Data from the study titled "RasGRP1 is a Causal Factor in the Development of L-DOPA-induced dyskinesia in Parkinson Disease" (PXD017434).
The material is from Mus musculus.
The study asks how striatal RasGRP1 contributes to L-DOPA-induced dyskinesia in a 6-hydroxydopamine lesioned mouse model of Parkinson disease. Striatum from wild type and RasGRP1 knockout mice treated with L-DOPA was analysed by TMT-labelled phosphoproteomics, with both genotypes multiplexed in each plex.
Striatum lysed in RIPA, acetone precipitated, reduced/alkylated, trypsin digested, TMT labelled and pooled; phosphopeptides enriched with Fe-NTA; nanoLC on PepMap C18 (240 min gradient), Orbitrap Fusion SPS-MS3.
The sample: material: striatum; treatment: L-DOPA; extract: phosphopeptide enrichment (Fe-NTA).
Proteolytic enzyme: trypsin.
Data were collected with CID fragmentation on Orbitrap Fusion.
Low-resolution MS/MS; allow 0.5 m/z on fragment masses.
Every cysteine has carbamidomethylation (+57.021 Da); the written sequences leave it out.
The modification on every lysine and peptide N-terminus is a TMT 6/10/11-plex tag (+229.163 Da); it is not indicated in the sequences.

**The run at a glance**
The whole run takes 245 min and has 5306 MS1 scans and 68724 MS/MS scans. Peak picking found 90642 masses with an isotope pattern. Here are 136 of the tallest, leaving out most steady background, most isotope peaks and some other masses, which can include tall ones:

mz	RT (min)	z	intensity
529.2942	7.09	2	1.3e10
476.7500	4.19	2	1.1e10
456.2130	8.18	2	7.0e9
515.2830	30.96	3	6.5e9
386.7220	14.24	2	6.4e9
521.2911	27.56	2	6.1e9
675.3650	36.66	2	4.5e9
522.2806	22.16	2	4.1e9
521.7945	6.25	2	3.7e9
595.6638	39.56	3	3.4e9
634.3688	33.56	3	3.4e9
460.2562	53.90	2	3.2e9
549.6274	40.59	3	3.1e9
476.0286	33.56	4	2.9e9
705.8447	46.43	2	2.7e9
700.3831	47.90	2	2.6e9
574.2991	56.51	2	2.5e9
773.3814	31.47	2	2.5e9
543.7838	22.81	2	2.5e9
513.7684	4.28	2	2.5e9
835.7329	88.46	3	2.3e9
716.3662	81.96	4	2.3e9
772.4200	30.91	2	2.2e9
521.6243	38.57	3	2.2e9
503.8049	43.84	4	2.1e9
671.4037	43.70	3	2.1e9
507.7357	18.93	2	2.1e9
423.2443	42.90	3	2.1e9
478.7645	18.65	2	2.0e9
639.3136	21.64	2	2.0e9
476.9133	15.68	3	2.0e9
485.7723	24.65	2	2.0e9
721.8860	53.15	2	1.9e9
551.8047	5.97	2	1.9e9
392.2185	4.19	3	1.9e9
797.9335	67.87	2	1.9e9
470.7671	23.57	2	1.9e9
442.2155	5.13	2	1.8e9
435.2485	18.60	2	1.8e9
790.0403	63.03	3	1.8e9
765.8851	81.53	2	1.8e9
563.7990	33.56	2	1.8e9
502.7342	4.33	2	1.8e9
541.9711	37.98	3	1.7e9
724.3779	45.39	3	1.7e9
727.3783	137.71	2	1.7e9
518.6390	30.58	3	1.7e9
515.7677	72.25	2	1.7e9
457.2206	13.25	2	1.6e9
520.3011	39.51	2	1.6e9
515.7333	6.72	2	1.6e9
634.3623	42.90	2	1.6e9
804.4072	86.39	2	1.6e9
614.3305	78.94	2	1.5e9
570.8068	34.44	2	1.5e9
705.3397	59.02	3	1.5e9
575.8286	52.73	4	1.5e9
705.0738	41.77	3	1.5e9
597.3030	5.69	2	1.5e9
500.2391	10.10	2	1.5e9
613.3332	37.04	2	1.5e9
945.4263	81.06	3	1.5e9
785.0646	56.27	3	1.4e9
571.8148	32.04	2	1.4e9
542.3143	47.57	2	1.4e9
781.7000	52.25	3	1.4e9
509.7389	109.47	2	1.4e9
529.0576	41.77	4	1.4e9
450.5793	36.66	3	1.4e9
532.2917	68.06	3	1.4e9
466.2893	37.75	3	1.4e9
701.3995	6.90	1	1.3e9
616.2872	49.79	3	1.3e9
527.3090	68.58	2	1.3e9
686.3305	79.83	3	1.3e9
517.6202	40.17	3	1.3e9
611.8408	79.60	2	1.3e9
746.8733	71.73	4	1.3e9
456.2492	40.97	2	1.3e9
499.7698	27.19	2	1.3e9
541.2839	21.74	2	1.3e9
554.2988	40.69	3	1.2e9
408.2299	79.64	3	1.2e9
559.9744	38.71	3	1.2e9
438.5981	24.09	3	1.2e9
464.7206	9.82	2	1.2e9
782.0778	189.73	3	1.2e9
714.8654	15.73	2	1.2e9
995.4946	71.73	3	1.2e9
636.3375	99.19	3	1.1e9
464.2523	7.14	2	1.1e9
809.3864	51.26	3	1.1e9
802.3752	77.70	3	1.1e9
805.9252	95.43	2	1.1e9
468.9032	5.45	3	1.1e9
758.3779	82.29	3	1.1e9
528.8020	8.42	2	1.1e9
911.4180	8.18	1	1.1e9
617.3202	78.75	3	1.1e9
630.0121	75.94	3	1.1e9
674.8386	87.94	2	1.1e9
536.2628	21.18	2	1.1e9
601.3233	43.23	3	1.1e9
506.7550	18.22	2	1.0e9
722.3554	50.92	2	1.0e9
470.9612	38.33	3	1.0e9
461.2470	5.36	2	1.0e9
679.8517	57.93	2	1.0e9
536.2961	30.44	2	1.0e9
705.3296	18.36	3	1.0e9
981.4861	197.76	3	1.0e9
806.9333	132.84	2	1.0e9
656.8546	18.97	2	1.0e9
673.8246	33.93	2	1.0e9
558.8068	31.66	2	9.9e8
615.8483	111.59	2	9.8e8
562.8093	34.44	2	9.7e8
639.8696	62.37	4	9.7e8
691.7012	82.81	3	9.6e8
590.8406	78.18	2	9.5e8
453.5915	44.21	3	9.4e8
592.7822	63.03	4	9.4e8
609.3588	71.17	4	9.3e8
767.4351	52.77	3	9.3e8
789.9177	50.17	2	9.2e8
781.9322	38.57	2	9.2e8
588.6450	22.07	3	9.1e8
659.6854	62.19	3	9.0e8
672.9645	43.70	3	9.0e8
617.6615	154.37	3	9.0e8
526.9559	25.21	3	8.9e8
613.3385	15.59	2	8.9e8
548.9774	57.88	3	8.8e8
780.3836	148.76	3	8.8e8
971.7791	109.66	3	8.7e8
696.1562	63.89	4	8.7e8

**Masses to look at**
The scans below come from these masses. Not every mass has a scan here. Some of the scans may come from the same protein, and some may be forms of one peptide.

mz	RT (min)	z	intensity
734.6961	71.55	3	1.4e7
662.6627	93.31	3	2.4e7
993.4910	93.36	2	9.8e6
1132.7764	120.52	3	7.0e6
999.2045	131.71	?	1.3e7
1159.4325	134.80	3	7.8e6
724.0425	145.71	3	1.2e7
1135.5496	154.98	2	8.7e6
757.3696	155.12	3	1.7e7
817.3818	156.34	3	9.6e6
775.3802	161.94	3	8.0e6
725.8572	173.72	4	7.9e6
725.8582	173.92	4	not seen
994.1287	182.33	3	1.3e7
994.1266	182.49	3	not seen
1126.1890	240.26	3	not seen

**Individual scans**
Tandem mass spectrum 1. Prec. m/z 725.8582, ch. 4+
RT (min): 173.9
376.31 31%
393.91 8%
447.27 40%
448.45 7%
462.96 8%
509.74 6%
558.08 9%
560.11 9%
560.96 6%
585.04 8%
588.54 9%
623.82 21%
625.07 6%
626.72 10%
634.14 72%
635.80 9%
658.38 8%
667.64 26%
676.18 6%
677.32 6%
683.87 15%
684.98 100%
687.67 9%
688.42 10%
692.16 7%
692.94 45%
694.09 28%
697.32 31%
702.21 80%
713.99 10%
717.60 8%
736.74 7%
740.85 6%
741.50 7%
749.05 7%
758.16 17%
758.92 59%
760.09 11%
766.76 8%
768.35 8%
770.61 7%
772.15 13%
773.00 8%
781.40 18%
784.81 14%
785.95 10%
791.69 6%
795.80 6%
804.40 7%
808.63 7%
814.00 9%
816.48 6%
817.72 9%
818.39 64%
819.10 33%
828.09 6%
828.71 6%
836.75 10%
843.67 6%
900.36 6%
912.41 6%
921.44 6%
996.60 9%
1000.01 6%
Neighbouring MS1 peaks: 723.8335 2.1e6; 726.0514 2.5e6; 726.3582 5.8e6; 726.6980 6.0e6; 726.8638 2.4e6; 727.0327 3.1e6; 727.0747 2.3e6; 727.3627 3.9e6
Match: MQVPTAEEMSSLTPESS[+79.9663]PELAK
How sure: 70%
Next best: MQVPTAEEMSSLTPES[+79.9663]SPELAK (confidence 15%); MQVPTAEEMSSLT[+79.9663]PESSPELAK (confidence 5%)
Source protein: Serine/threonine-protein kinase BRSK1 (Brsk1, Q5RJI5)
Labelled peaks for the leading candidate:
376.31 → y1+
447.27 → y2+
448.45 → y2+ isotope
560.11 → y3+ or a3+
585.04 → y8++ or y9-H3PO4++
684.98 → b4+
740.85 → y11++
758.16 → b12-H2O++ or a5+
768.35 → y5-H2O+ or b5-H2O+
784.81 → y12++
818.39 → b13++

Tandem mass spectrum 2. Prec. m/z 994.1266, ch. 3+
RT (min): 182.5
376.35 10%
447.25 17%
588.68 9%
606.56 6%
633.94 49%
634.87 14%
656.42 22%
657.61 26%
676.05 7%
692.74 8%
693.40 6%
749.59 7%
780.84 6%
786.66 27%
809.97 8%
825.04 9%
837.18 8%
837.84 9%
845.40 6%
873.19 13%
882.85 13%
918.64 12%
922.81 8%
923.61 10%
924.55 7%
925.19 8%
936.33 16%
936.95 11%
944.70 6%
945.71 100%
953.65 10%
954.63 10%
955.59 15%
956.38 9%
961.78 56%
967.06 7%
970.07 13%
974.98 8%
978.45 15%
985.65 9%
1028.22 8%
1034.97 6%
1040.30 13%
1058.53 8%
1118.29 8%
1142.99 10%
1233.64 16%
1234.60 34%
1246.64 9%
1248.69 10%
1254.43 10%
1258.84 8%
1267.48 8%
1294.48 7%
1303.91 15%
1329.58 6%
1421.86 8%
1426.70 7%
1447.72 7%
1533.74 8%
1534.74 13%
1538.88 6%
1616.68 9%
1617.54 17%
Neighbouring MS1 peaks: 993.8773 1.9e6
Match: MQVPTAEEMSSLT[+79.9663]PESS[+79.9663]PELAK
How sure: 60%
Next best: MQVPTAEEMSSLT[+79.9663]PES[+79.9663]SPELAK (confidence 15%)
Source protein: Serine/threonine-protein kinase BRSK1 (Brsk1, Q5RJI5), if the peptide is right
Labelled peaks for the leading candidate:
376.35 → y1+
447.25 → y2+
588.68 → b3+
633.94 → y9++
657.61 → a4+
780.84 → y11++
786.66 → y5+ or b5+
953.65 → y6+
961.78 → prec-H3PO4+++
1246.64 → b9+ or y20++
1248.69 → y9-H2O+
1254.43 → b21-H3PO4++
1258.84 → b20-H2O++
1267.48 → b20++
1447.72 → y10+
1533.74 → b12+

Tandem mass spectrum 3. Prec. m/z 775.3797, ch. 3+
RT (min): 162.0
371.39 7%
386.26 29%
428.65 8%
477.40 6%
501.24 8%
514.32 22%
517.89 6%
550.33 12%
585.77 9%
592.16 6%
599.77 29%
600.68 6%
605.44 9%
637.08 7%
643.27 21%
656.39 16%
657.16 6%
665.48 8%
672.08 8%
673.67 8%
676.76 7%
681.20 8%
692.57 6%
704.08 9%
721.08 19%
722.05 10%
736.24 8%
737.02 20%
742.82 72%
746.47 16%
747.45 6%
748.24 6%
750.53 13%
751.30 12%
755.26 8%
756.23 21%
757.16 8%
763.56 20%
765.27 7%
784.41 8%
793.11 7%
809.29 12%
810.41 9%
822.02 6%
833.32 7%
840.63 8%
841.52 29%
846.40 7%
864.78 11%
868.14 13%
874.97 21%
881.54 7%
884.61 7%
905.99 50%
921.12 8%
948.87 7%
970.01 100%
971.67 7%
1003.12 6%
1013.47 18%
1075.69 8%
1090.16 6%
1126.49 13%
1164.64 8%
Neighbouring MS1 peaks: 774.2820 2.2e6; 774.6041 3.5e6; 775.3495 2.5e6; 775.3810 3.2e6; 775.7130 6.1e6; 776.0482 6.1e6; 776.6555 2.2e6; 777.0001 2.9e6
Match: RAS[+79.9663]SEMGAVLEQLEQPNR
How sure: 50%
Next best: RASS[+79.9663]EMGAVLEQLEQPNR (confidence 45%)
Source protein: Protocadherin 17 (Pcdh17, Q5HZI5)
Labelled peaks for the leading candidate:
386.26 → y3+ or b1+
501.24 → b8-H3PO4++
514.32 → y4+
550.33 → b8++
599.77 → b9++
643.27 → y5+
656.39 → b10++
672.08 → b11-H3PO4++
721.08 → b11++
736.24 → b12-H3PO4++
742.82 → prec-H3PO4+++
756.23 → y6+
757.16 → y6+ isotope
841.52 → b13++
884.61 → y7+
905.99 → b14++
921.12 → b15-H3PO4++ or y17-H3PO4++
970.01 → y17++ or b15++
1013.47 → y8+
1075.69 → b17++
1126.49 → y9+

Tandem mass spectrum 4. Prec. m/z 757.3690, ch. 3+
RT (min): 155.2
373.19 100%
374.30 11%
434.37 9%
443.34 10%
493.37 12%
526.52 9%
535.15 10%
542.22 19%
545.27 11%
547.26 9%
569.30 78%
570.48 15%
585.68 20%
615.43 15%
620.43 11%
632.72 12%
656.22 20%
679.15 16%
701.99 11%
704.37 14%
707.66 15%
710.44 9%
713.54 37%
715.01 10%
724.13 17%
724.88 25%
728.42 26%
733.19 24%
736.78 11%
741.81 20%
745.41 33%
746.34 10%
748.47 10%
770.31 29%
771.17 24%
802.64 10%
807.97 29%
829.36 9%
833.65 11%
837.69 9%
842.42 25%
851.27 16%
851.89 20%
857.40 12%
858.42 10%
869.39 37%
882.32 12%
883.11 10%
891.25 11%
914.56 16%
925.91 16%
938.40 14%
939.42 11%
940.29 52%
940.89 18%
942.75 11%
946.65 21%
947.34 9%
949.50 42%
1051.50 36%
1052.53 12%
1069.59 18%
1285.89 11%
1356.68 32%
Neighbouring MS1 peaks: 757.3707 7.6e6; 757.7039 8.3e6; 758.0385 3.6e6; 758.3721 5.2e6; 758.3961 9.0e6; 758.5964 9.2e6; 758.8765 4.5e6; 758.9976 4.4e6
Match: S[+79.9663]MEVLSITDAGSGGSPVPTR
How sure: 95%
Next best: none close
Source protein: Serine/threonine-protein kinase BRSK1 (Brsk1, Q5RJI5)
Labelled peaks:
373.19 → y3+
374.30 → y3+ isotope
493.37 → y11++
569.30 → y5+
570.48 → y5+ isotope
656.22 → y6+
679.15 → b10++
707.66 → b11++
713.54 → y7+
724.88 → prec-H3PO4+++
770.31 → y8+
802.64 → b15-H3PO4++
857.40 → y9+
869.39 → b5+
914.56 → y10+
938.40 → b6-H2O+
939.42 → b6-H2O+ isotope
940.29 → b17-H2O++
949.50 → b17++
1051.50 → b7-H2O+
1052.53 → b7-H2O+ isotope
1069.59 → b7+
1356.68 → b10+

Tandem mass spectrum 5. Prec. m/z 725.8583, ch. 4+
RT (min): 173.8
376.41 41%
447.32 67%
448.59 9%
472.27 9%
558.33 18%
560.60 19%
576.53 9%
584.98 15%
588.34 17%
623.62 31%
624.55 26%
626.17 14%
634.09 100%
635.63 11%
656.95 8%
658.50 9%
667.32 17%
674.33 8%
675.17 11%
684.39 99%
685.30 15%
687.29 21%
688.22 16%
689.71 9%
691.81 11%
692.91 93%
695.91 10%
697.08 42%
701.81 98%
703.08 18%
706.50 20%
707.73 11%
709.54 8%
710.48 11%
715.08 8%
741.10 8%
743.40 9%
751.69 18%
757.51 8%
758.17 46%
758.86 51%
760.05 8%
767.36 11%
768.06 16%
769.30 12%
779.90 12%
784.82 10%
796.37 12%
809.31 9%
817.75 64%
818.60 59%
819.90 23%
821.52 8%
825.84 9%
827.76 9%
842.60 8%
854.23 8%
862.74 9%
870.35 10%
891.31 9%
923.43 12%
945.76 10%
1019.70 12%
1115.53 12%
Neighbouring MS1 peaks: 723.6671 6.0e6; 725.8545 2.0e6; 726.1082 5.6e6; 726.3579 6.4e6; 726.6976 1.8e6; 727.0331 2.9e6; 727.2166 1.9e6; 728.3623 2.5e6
Match: MQVPTAEEMSSLTPESS[+79.9663]PELAK
How sure: 70%
Next best: MQVPTAEEMSSLTPES[+79.9663]SPELAK (confidence 25%)
Source protein: Serine/threonine-protein kinase BRSK1 (Brsk1, Q5RJI5)
Labelled peaks for the leading candidate:
376.41 → y1+
447.32 → y2+
560.60 → y3+
588.34 → b3+
634.09 → y9++
684.39 → y10++
701.81 → prec-H3PO4++++
741.10 → y11++
767.36 → b12++
784.82 → y12++
817.75 → b13++
1115.53 → b8+

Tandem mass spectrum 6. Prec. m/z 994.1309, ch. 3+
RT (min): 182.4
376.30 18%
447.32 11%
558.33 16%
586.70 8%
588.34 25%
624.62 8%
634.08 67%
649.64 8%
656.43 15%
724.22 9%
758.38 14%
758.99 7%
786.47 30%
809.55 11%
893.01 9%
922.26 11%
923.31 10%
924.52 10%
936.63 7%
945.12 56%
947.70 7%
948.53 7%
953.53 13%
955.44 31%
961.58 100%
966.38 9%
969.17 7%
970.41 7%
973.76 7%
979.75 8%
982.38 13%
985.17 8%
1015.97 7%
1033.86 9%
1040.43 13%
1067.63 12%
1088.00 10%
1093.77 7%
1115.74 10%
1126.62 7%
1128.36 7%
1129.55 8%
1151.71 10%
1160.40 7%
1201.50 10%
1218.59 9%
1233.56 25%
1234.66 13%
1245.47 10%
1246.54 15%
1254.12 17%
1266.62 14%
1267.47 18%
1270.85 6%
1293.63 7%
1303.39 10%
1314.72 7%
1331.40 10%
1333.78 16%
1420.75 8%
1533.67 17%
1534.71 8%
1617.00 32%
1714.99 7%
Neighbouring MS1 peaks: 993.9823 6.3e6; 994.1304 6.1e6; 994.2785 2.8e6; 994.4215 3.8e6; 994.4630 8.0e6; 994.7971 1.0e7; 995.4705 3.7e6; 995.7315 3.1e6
Match: MQVPTAEEMSSLT[+79.9663]PESS[+79.9663]PELAK
How sure: 75%
Next best: MQVPTAEEMSS[+79.9663]LTPESS[+79.9663]PELAK (confidence 15%)
Source protein: Serine/threonine-protein kinase BRSK1 (Brsk1, Q5RJI5)
Labelled peaks for the leading candidate:
376.30 → y1+
447.32 → y2+
558.33 → b8++
588.34 → b3+
634.08 → y9++
758.38 → b12-H2O++ or a5+
786.47 → y5+ or b5+
922.26 → b15-H3PO4++
924.52 → y14-H2O++
953.53 → y6+
961.58 → prec-H3PO4+++
1040.43 → y7+
1218.59 → b20-H3PO4++ or a9+
1246.54 → b9+ or y20++
1254.12 → b21-H3PO4++
1266.62 → y9+
1267.47 → b20++
1303.39 → b21++
1333.78 → b10+
1420.75 → b11+
1533.67 → b12+
1534.71 → b12+ isotope

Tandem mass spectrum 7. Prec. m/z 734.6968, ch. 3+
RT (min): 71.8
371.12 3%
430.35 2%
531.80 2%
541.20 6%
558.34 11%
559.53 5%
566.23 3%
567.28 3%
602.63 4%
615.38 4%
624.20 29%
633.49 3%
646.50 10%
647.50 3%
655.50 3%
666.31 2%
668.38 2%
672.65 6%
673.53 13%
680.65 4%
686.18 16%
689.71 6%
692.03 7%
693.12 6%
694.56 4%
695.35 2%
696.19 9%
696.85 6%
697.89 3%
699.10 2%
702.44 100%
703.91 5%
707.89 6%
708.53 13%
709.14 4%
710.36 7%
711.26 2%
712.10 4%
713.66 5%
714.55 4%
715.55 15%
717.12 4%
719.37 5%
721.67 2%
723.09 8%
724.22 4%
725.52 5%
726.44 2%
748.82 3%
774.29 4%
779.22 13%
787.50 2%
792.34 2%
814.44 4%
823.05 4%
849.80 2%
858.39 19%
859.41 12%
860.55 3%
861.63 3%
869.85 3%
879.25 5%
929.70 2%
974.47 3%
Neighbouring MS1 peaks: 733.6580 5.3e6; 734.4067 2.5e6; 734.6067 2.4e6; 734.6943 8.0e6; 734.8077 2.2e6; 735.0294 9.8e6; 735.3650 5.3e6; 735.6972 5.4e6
Match: SLQPPPGRS[+79.9663]DPDLSSSPR
How sure: 85%
Next best: none close
Source protein: Serine/threonine-protein kinase BRSK1 (Brsk1, Q5RJI5)
Labelled peaks:
430.35 → b2+
558.34 → b3+
559.53 → b3+ isotope
624.20 → b10-H3PO4++
646.50 → y6+
647.50 → y6+ isotope
655.50 → b4+
702.44 → prec-H3PO4+++
779.22 → b12++
858.39 → y8+
859.41 → y8+ isotope

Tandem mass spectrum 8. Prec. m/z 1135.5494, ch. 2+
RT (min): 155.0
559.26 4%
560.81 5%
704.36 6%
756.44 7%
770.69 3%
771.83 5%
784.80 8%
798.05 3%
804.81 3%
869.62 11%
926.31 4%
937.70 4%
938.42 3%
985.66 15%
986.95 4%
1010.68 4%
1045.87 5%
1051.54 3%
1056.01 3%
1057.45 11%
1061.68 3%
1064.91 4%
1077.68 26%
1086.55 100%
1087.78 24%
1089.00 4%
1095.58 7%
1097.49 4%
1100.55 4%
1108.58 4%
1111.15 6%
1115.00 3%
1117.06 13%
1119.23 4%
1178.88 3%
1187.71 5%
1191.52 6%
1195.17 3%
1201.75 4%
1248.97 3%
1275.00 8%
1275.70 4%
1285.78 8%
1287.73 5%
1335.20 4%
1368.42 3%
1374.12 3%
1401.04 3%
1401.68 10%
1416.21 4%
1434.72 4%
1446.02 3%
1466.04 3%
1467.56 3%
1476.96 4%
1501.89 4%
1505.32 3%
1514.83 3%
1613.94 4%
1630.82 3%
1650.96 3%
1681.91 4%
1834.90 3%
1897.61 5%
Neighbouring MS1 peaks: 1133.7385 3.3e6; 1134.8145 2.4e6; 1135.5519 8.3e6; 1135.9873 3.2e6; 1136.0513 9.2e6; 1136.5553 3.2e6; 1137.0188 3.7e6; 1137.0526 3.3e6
Match: S[+79.9663]MEVLSITDAGSGGSPVPTR
How sure: 90%
Next best: none close
Source protein: Serine/threonine-protein kinase BRSK1 (Brsk1, Q5RJI5)
Labelled peaks:
559.26 → b3-H3PO4+
756.44 → b4+
770.69 → y8+
869.62 → b5+
937.70 → y19++
938.42 → b6-H2O+
985.66 → y11+
1051.54 → b7-H2O+
1086.55 → prec-H3PO4++
1100.55 → y12+
1187.71 → b9-H3PO4+
1201.75 → y13+
1285.78 → b9+
1401.68 → y15+
1514.83 → y16+
1613.94 → y17+

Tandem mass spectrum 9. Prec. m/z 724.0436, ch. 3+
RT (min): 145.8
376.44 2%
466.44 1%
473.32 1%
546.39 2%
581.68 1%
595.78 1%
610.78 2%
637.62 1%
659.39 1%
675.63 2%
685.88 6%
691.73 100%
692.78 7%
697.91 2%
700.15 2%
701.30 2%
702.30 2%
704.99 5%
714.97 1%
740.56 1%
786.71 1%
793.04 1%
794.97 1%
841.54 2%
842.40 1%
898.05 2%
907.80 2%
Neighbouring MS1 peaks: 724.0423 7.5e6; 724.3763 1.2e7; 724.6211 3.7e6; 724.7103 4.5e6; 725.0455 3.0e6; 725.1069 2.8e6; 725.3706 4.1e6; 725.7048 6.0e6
Match: IQQLS[+79.9663]EGSMFGHGLK
How sure: 50%
Next best: IQQLSEGS[+79.9663]MFGHGLK (confidence 35%)
Source protein: Transmembrane and coiled-coil domains protein 2 (Tmcc2, Q80W04)
Labelled peaks for the leading candidate:
376.44 → y1+
546.39 → y3+
691.73 → prec-H3PO4+++
898.05 → b14++

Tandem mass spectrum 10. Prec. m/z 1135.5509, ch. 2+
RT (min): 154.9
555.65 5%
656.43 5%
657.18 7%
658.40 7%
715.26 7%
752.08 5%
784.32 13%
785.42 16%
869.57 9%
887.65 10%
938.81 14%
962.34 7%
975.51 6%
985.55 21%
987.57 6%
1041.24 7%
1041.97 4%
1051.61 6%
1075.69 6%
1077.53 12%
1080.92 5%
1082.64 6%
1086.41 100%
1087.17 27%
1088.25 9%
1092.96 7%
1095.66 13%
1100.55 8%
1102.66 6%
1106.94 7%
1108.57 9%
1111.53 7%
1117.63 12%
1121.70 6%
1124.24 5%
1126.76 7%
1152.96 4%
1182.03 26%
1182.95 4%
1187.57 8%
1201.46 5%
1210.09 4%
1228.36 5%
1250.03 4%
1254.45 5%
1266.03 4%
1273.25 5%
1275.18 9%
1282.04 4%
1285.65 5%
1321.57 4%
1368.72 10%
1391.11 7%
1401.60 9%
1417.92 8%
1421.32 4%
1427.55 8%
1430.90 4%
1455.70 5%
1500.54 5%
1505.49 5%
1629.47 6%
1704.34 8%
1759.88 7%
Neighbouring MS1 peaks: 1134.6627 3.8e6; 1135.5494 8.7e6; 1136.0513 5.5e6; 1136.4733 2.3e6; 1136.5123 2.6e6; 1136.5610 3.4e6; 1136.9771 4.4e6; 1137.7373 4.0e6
The same precursor as scan 8 and at about the same time. The peaks in common include that scan's b5+, b9+, y11+, y12+, y13+ and y15+.
Match: S[+79.9663]MEVLSITDAGSGGSPVPTR
How sure: 90%
Next best: none close
Source protein: Serine/threonine-protein kinase BRSK1 (Brsk1, Q5RJI5)
Labelled peaks:
656.43 → y6+
657.18 → b3+
658.40 → b4-H3PO4+
869.57 → b5+
985.55 → y11+
1051.61 → b7-H2O+
1082.64 → y12-H2O+
1086.41 → prec-H3PO4++
1100.55 → y12+
1126.76 → prec-H2O++
1187.57 → b9-H3PO4+
1201.46 → y13+
1285.65 → b9+
1401.60 → y15+
1500.54 → b12+

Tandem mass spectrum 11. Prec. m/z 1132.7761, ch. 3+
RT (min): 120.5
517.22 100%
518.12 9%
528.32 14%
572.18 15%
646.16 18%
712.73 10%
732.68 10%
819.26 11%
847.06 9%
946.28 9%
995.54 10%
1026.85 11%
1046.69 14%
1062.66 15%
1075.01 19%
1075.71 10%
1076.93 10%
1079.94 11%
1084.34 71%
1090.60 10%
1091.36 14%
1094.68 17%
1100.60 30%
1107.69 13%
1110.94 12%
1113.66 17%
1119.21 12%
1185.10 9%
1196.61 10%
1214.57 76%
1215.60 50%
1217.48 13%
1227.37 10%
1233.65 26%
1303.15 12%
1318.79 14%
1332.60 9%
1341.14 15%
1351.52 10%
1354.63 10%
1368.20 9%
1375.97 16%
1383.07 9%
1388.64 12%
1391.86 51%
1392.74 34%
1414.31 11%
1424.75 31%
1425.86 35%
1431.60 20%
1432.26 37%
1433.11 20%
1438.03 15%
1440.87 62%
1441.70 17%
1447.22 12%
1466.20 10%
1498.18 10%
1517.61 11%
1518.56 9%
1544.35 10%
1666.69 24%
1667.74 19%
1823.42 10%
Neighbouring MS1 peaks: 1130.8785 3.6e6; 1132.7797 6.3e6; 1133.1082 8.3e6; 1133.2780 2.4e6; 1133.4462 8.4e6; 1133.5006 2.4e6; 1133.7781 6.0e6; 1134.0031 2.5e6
Match: SPNPSDGGGDTPLAQS[+79.9663]DEEDGDDGGAEPGPCS
How sure: 90%
Next best: none close
Source protein: Dysbindin domain-containing protein 2 (Dbndd2, Q9CRD4)
Labelled peaks:
517.22 → y5+
518.12 → y5+ isotope
528.32 → b3+
646.16 → y6+
847.06 → b16-H3PO4++
946.28 → y10+
1091.36 → b20-H3PO4++
1113.66 → b10+
1196.61 → b11-H2O+
1214.57 → b11+
1215.60 → b11+ isotope
1233.65 → y13+
1303.15 → b24-H2O++
1375.97 → b26++
1391.86 → b27-H3PO4++
1424.75 → b13+
1431.60 → b27-H2O++
1440.87 → b27++
1517.61 → b29++ or b30-H3PO4++

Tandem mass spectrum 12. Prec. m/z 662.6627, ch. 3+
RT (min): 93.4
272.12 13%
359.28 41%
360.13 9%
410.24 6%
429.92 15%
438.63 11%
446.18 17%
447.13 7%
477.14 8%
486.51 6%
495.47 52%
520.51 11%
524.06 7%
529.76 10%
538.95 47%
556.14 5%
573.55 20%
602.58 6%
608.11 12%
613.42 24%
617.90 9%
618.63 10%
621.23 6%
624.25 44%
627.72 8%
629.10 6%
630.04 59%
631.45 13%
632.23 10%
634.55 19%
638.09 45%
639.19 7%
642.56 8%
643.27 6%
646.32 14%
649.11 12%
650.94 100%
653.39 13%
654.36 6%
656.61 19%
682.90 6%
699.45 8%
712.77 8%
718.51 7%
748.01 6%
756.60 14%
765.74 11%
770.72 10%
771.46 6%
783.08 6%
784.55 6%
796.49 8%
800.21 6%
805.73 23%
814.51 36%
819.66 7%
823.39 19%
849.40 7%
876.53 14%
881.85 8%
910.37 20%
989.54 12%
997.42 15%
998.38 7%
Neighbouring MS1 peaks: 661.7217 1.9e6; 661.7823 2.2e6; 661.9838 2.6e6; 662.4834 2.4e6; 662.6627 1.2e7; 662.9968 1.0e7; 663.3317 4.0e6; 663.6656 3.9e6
Match: SVSGASTGLSSS[+79.9663]PLSSPR
How sure: 90%
Next best: SVSGASTGLSS[+79.9663]SPLSSPR (confidence 5%)
Source protein: Serine/threonine-protein kinase BRSK1 (Brsk1, Q5RJI5)
Labelled peaks for the leading candidate:
272.12 → y2+
359.28 → y3+
360.13 → y3+ isotope
446.18 → y4+
495.47 → b9++
529.76 → b10-H2O++
538.95 → b10++
573.55 → b11-H2O++
613.42 → b5-H2O+
630.04 → prec-H3PO4+++
631.45 → b5+
718.51 → b6+
765.74 → b15-H3PO4++
814.51 → b15++
823.39 → y7+
876.53 → b8+
910.37 → y8+
989.54 → b9+
997.42 → y9+
998.38 → y9+ isotope

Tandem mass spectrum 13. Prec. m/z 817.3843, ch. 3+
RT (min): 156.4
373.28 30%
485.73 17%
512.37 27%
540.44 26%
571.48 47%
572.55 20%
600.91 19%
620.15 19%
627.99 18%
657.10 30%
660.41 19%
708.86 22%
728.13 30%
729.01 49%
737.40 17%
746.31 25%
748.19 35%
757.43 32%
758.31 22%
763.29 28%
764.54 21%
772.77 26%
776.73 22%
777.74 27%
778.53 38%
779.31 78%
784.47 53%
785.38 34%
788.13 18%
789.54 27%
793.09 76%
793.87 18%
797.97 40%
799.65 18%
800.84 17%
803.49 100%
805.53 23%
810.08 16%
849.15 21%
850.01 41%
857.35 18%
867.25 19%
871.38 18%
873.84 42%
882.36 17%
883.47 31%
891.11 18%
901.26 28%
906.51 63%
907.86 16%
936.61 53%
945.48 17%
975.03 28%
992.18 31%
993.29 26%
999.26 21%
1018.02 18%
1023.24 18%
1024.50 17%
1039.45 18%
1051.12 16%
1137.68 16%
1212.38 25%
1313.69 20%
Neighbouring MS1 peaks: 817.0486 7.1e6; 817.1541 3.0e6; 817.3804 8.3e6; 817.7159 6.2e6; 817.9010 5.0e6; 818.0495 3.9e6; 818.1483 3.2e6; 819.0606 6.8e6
Match: YFPSSCLDLNSPTS[+79.9663]PTPTR isolated at M+1
How sure: 45%
Next best: none close
Source protein: Cyclin-dependent kinase-like 5 (Cdkl5, Q3UTQ8), if the peptide is right
Labelled peaks:
373.28 → y3+
512.37 → y9++ or a2+
540.44 → b2+
571.48 → y5+
572.55 → y5+ isotope
657.10 → b9++
757.43 → b11++
784.47 → prec-H3PO4+++
891.11 → b14-H3PO4++
906.51 → y17-H3PO4++ or y16++
936.61 → y8+
1137.68 → y10+

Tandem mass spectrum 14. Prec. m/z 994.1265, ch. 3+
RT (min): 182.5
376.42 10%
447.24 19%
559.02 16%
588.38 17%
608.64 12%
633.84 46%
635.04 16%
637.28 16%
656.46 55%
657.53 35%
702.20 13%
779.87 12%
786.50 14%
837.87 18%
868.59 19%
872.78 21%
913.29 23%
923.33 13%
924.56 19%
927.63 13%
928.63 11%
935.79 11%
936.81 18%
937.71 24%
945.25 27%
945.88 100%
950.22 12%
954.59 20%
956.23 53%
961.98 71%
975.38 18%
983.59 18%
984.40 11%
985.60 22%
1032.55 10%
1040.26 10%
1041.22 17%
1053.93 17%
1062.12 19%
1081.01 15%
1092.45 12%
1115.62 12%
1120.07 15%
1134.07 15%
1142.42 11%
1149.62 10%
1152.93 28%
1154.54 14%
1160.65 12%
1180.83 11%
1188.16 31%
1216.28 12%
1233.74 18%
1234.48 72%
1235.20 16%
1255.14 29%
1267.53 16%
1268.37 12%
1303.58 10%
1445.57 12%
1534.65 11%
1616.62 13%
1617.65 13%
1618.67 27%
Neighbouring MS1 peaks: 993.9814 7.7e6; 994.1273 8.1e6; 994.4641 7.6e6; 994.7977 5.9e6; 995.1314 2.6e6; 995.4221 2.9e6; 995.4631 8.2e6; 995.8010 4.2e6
Match: MQVPTAEEMSSLT[+79.9663]PESS[+79.9663]PELAK
How sure: 30%
Next best: MQVPTAEEMS[+79.9663]SLTPESS[+79.9663]PELAK (confidence 25%); MQVPTAEEMSS[+79.9663]LTPESS[+79.9663]PELAK (confidence 20%)
Source protein: Serine/threonine-protein kinase BRSK1 (Brsk1, Q5RJI5), if the peptide is right
Labelled peaks for the leading candidate:
376.42 → y1+
447.24 → y2+
588.38 → b3+
633.84 → y9++
786.50 → y5+ or b5+
924.56 → y14-H2O++
1115.62 → b8+
1188.16 → y19-H2O++
1267.53 → b20++

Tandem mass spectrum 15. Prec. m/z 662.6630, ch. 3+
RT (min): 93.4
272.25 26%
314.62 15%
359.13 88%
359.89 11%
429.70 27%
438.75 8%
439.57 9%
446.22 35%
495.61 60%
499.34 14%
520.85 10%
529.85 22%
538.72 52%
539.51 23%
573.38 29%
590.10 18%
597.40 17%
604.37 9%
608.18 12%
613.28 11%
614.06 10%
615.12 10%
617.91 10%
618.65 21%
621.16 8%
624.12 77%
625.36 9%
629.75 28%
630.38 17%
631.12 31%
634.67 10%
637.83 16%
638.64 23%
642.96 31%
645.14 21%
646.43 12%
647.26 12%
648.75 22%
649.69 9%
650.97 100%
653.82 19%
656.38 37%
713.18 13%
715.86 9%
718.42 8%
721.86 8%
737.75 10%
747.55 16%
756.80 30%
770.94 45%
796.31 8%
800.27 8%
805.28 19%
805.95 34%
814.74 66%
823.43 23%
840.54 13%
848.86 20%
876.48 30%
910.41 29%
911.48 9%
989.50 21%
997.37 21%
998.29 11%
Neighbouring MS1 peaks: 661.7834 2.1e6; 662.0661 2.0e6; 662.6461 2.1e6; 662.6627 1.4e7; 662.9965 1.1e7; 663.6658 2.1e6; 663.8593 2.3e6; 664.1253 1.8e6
The same precursor as scan 12 and at about the same time. Recurring here: scan 12's b10++, b15++, y2+, y3+, y4+, y7+, y8+ and y9+.
Match: SVSGASTGLSSS[+79.9663]PLSSPR
How sure: 90%
Next best: SVSGASTGLSS[+79.9663]SPLSSPR (confidence 5%)
Source protein: Serine/threonine-protein kinase BRSK1 (Brsk1, Q5RJI5)
Labelled peaks for the leading candidate:
272.25 → y2+
359.13 → y3+
438.75 → b8++
446.22 → y4+
495.61 → b9++
499.34 → y9++
538.72 → b10++
630.38 → prec-H3PO4+++
656.38 → y6+
718.42 → b6+
721.86 → b14-H3PO4++
770.94 → b14++
814.74 → b15++
823.43 → y7+
876.48 → b8+
910.41 → y8+
911.48 → y8+ isotope
989.50 → b9+
997.37 → y9+
998.29 → y9+ isotope

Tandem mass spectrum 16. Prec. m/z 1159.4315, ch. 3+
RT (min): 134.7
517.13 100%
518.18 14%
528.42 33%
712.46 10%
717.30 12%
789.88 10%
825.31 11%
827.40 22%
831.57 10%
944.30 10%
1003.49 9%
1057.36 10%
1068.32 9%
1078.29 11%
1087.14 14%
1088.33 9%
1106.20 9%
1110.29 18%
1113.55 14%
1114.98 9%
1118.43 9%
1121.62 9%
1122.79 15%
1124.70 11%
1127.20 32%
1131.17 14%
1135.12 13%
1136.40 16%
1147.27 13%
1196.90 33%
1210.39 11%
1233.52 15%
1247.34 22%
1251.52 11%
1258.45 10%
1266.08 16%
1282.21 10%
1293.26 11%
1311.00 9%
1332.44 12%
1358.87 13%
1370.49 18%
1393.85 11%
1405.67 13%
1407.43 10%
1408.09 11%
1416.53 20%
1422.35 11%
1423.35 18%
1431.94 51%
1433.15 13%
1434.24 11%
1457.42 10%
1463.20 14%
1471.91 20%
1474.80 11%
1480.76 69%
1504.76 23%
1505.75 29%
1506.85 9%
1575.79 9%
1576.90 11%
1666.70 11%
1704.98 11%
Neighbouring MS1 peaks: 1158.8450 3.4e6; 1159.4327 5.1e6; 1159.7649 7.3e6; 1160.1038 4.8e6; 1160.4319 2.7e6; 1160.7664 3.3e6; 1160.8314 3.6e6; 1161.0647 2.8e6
Relative to scan 11, the neutral mass is about 79.97 Da heavier. The peaks in common include that scan's b3+, b10+, y5+ and y13+. Shifted by that mass, divided by the ion's charge: scan 11's b13+ to 1504.76, b27++ to 1480.76.
Match: SPNPSDGGGDT[+79.9663]PLAQS[+79.9663]DEEDGDDGGAEPGPCS
How sure: 90%
Next best: none close
Source protein: Dysbindin domain-containing protein 2 (Dbndd2, Q9CRD4)
Labelled peaks:
517.13 → y5+
518.18 → y5+ isotope
528.42 → b3+
712.46 → b5+
717.30 → y7+
827.40 → b6+
831.57 → y9+
1113.55 → b10+
1118.43 → y12+
1122.79 → b19++
1127.20 → prec-H3PO4+++
1131.17 → b20-H3PO4++
1233.52 → y13+
1266.08 → b22++
1431.94 → b27-H3PO4++
1480.76 → b27++
1504.76 → b13+
1575.79 → b14+

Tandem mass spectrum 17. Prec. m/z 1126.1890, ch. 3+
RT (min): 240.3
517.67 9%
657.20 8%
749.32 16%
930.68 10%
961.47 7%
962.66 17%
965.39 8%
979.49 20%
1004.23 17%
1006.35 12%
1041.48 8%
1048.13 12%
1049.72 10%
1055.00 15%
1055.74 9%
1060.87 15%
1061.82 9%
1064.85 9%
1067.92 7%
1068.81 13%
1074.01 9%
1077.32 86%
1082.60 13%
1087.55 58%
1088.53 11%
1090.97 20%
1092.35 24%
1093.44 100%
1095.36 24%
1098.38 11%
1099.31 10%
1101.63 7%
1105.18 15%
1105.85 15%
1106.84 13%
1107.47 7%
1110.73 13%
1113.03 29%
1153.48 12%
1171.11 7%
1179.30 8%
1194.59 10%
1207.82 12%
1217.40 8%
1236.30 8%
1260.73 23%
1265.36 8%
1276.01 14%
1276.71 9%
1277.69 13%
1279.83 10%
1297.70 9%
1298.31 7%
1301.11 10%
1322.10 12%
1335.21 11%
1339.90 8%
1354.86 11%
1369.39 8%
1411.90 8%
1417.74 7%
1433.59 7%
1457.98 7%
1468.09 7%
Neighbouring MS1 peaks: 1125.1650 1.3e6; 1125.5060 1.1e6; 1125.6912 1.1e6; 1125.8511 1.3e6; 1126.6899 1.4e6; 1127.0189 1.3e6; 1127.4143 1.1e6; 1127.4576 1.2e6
Match: DAQM[+15.9949]RDLLS[+79.9663]PPTDNRPGQMDNRS[+79.9663]K
How sure: 15%
Next best: DAQMRDLLS[+79.9663]PPT[+79.9663]DNRPGQM[+15.9949]DNRSK (confidence 15%); DAQM[+15.9949]RDLLS[+79.9663]PPT[+79.9663]DNRPGQMDNRSK (confidence 5%); DAQM[+15.9949]RDLLSPPT[+79.9663]DNRPGQMDNRS[+79.9663]K (confidence 5%)
Source protein: Lysine-specific demethylase 2B (Kdm2b, Q6P1G2), if the peptide is right
Labelled peaks for the leading candidate:
749.32 → y10++
961.47 → y6-H3PO4+
1041.48 → y6-H2O+
1093.44 → prec-H3PO4+++
1095.36 → y16++ or b17++
1110.73 → b18-H3PO4++
1339.90 → b21++
1468.09 → y23-H3PO4++

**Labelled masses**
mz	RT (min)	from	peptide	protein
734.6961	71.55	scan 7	SLQPPPGRS[+79.9663]DPDLSSSPR	Brsk1
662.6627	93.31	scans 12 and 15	SVSGASTGLSSS[+79.9663]PLSSPR (site uncertain)	Brsk1
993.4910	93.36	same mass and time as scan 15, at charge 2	SVSGASTGLSSS[+79.9663]PLSSPR (site uncertain)	Brsk1
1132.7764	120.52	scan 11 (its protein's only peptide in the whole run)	SPNPSDGGGDTPLAQS[+79.9663]DEEDGDDGGAEPGPCS	Dbndd2 (rests on one peptide)
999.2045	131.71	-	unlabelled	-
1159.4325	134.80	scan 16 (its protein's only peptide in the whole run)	SPNPSDGGGDT[+79.9663]PLAQS[+79.9663]DEEDGDDGGAEPGPCS	Dbndd2 (rests on one peptide)
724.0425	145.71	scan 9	IQQLS[+79.9663]EGSMFGHGLK (site uncertain)	Tmcc2
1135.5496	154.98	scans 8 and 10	S[+79.9663]MEVLSITDAGSGGSPVPTR	Brsk1
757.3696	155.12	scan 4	S[+79.9663]MEVLSITDAGSGGSPVPTR	Brsk1
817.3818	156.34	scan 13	YFPSSCLDLNSPTS[+79.9663]PTPTR isolated at M+1 (only a guess)	Cdkl5, if the peptide is right
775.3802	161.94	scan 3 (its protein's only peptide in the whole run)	RAS[+79.9663]SEMGAVLEQLEQPNR (site uncertain)	Pcdh17 (rests on one peptide)
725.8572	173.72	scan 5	MQVPTAEEMSSLTPESS[+79.9663]PELAK (site uncertain)	Brsk1
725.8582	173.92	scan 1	MQVPTAEEMSSLTPESS[+79.9663]PELAK (site uncertain)	Brsk1
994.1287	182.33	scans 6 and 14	MQVPTAEEMSSLT[+79.9663]PESS[+79.9663]PELAK (site uncertain)	Brsk1
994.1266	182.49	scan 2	MQVPTAEEMSSLT[+79.9663]PESS[+79.9663]PELAK (uncertain)	Brsk1, if the peptide is right
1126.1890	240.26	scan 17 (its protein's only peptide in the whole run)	DAQM[+15.9949]RDLLS[+79.9663]PPTDNRPGQMDNRS[+79.9663]K (only a guess)	Kdm2b, if the peptide is right (rests on one peptide)

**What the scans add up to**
- Scans 1, 4, 5, 6, 7, 8, 10, 12 and 15: 4 peptides of Serine/threonine-protein kinase BRSK1 (Brsk1, Q5RJI5). These scans cover residues 399-418, 432-449, 571-592 and 743-760 of its 778 residues. Scans 2 and 14 may belong here too.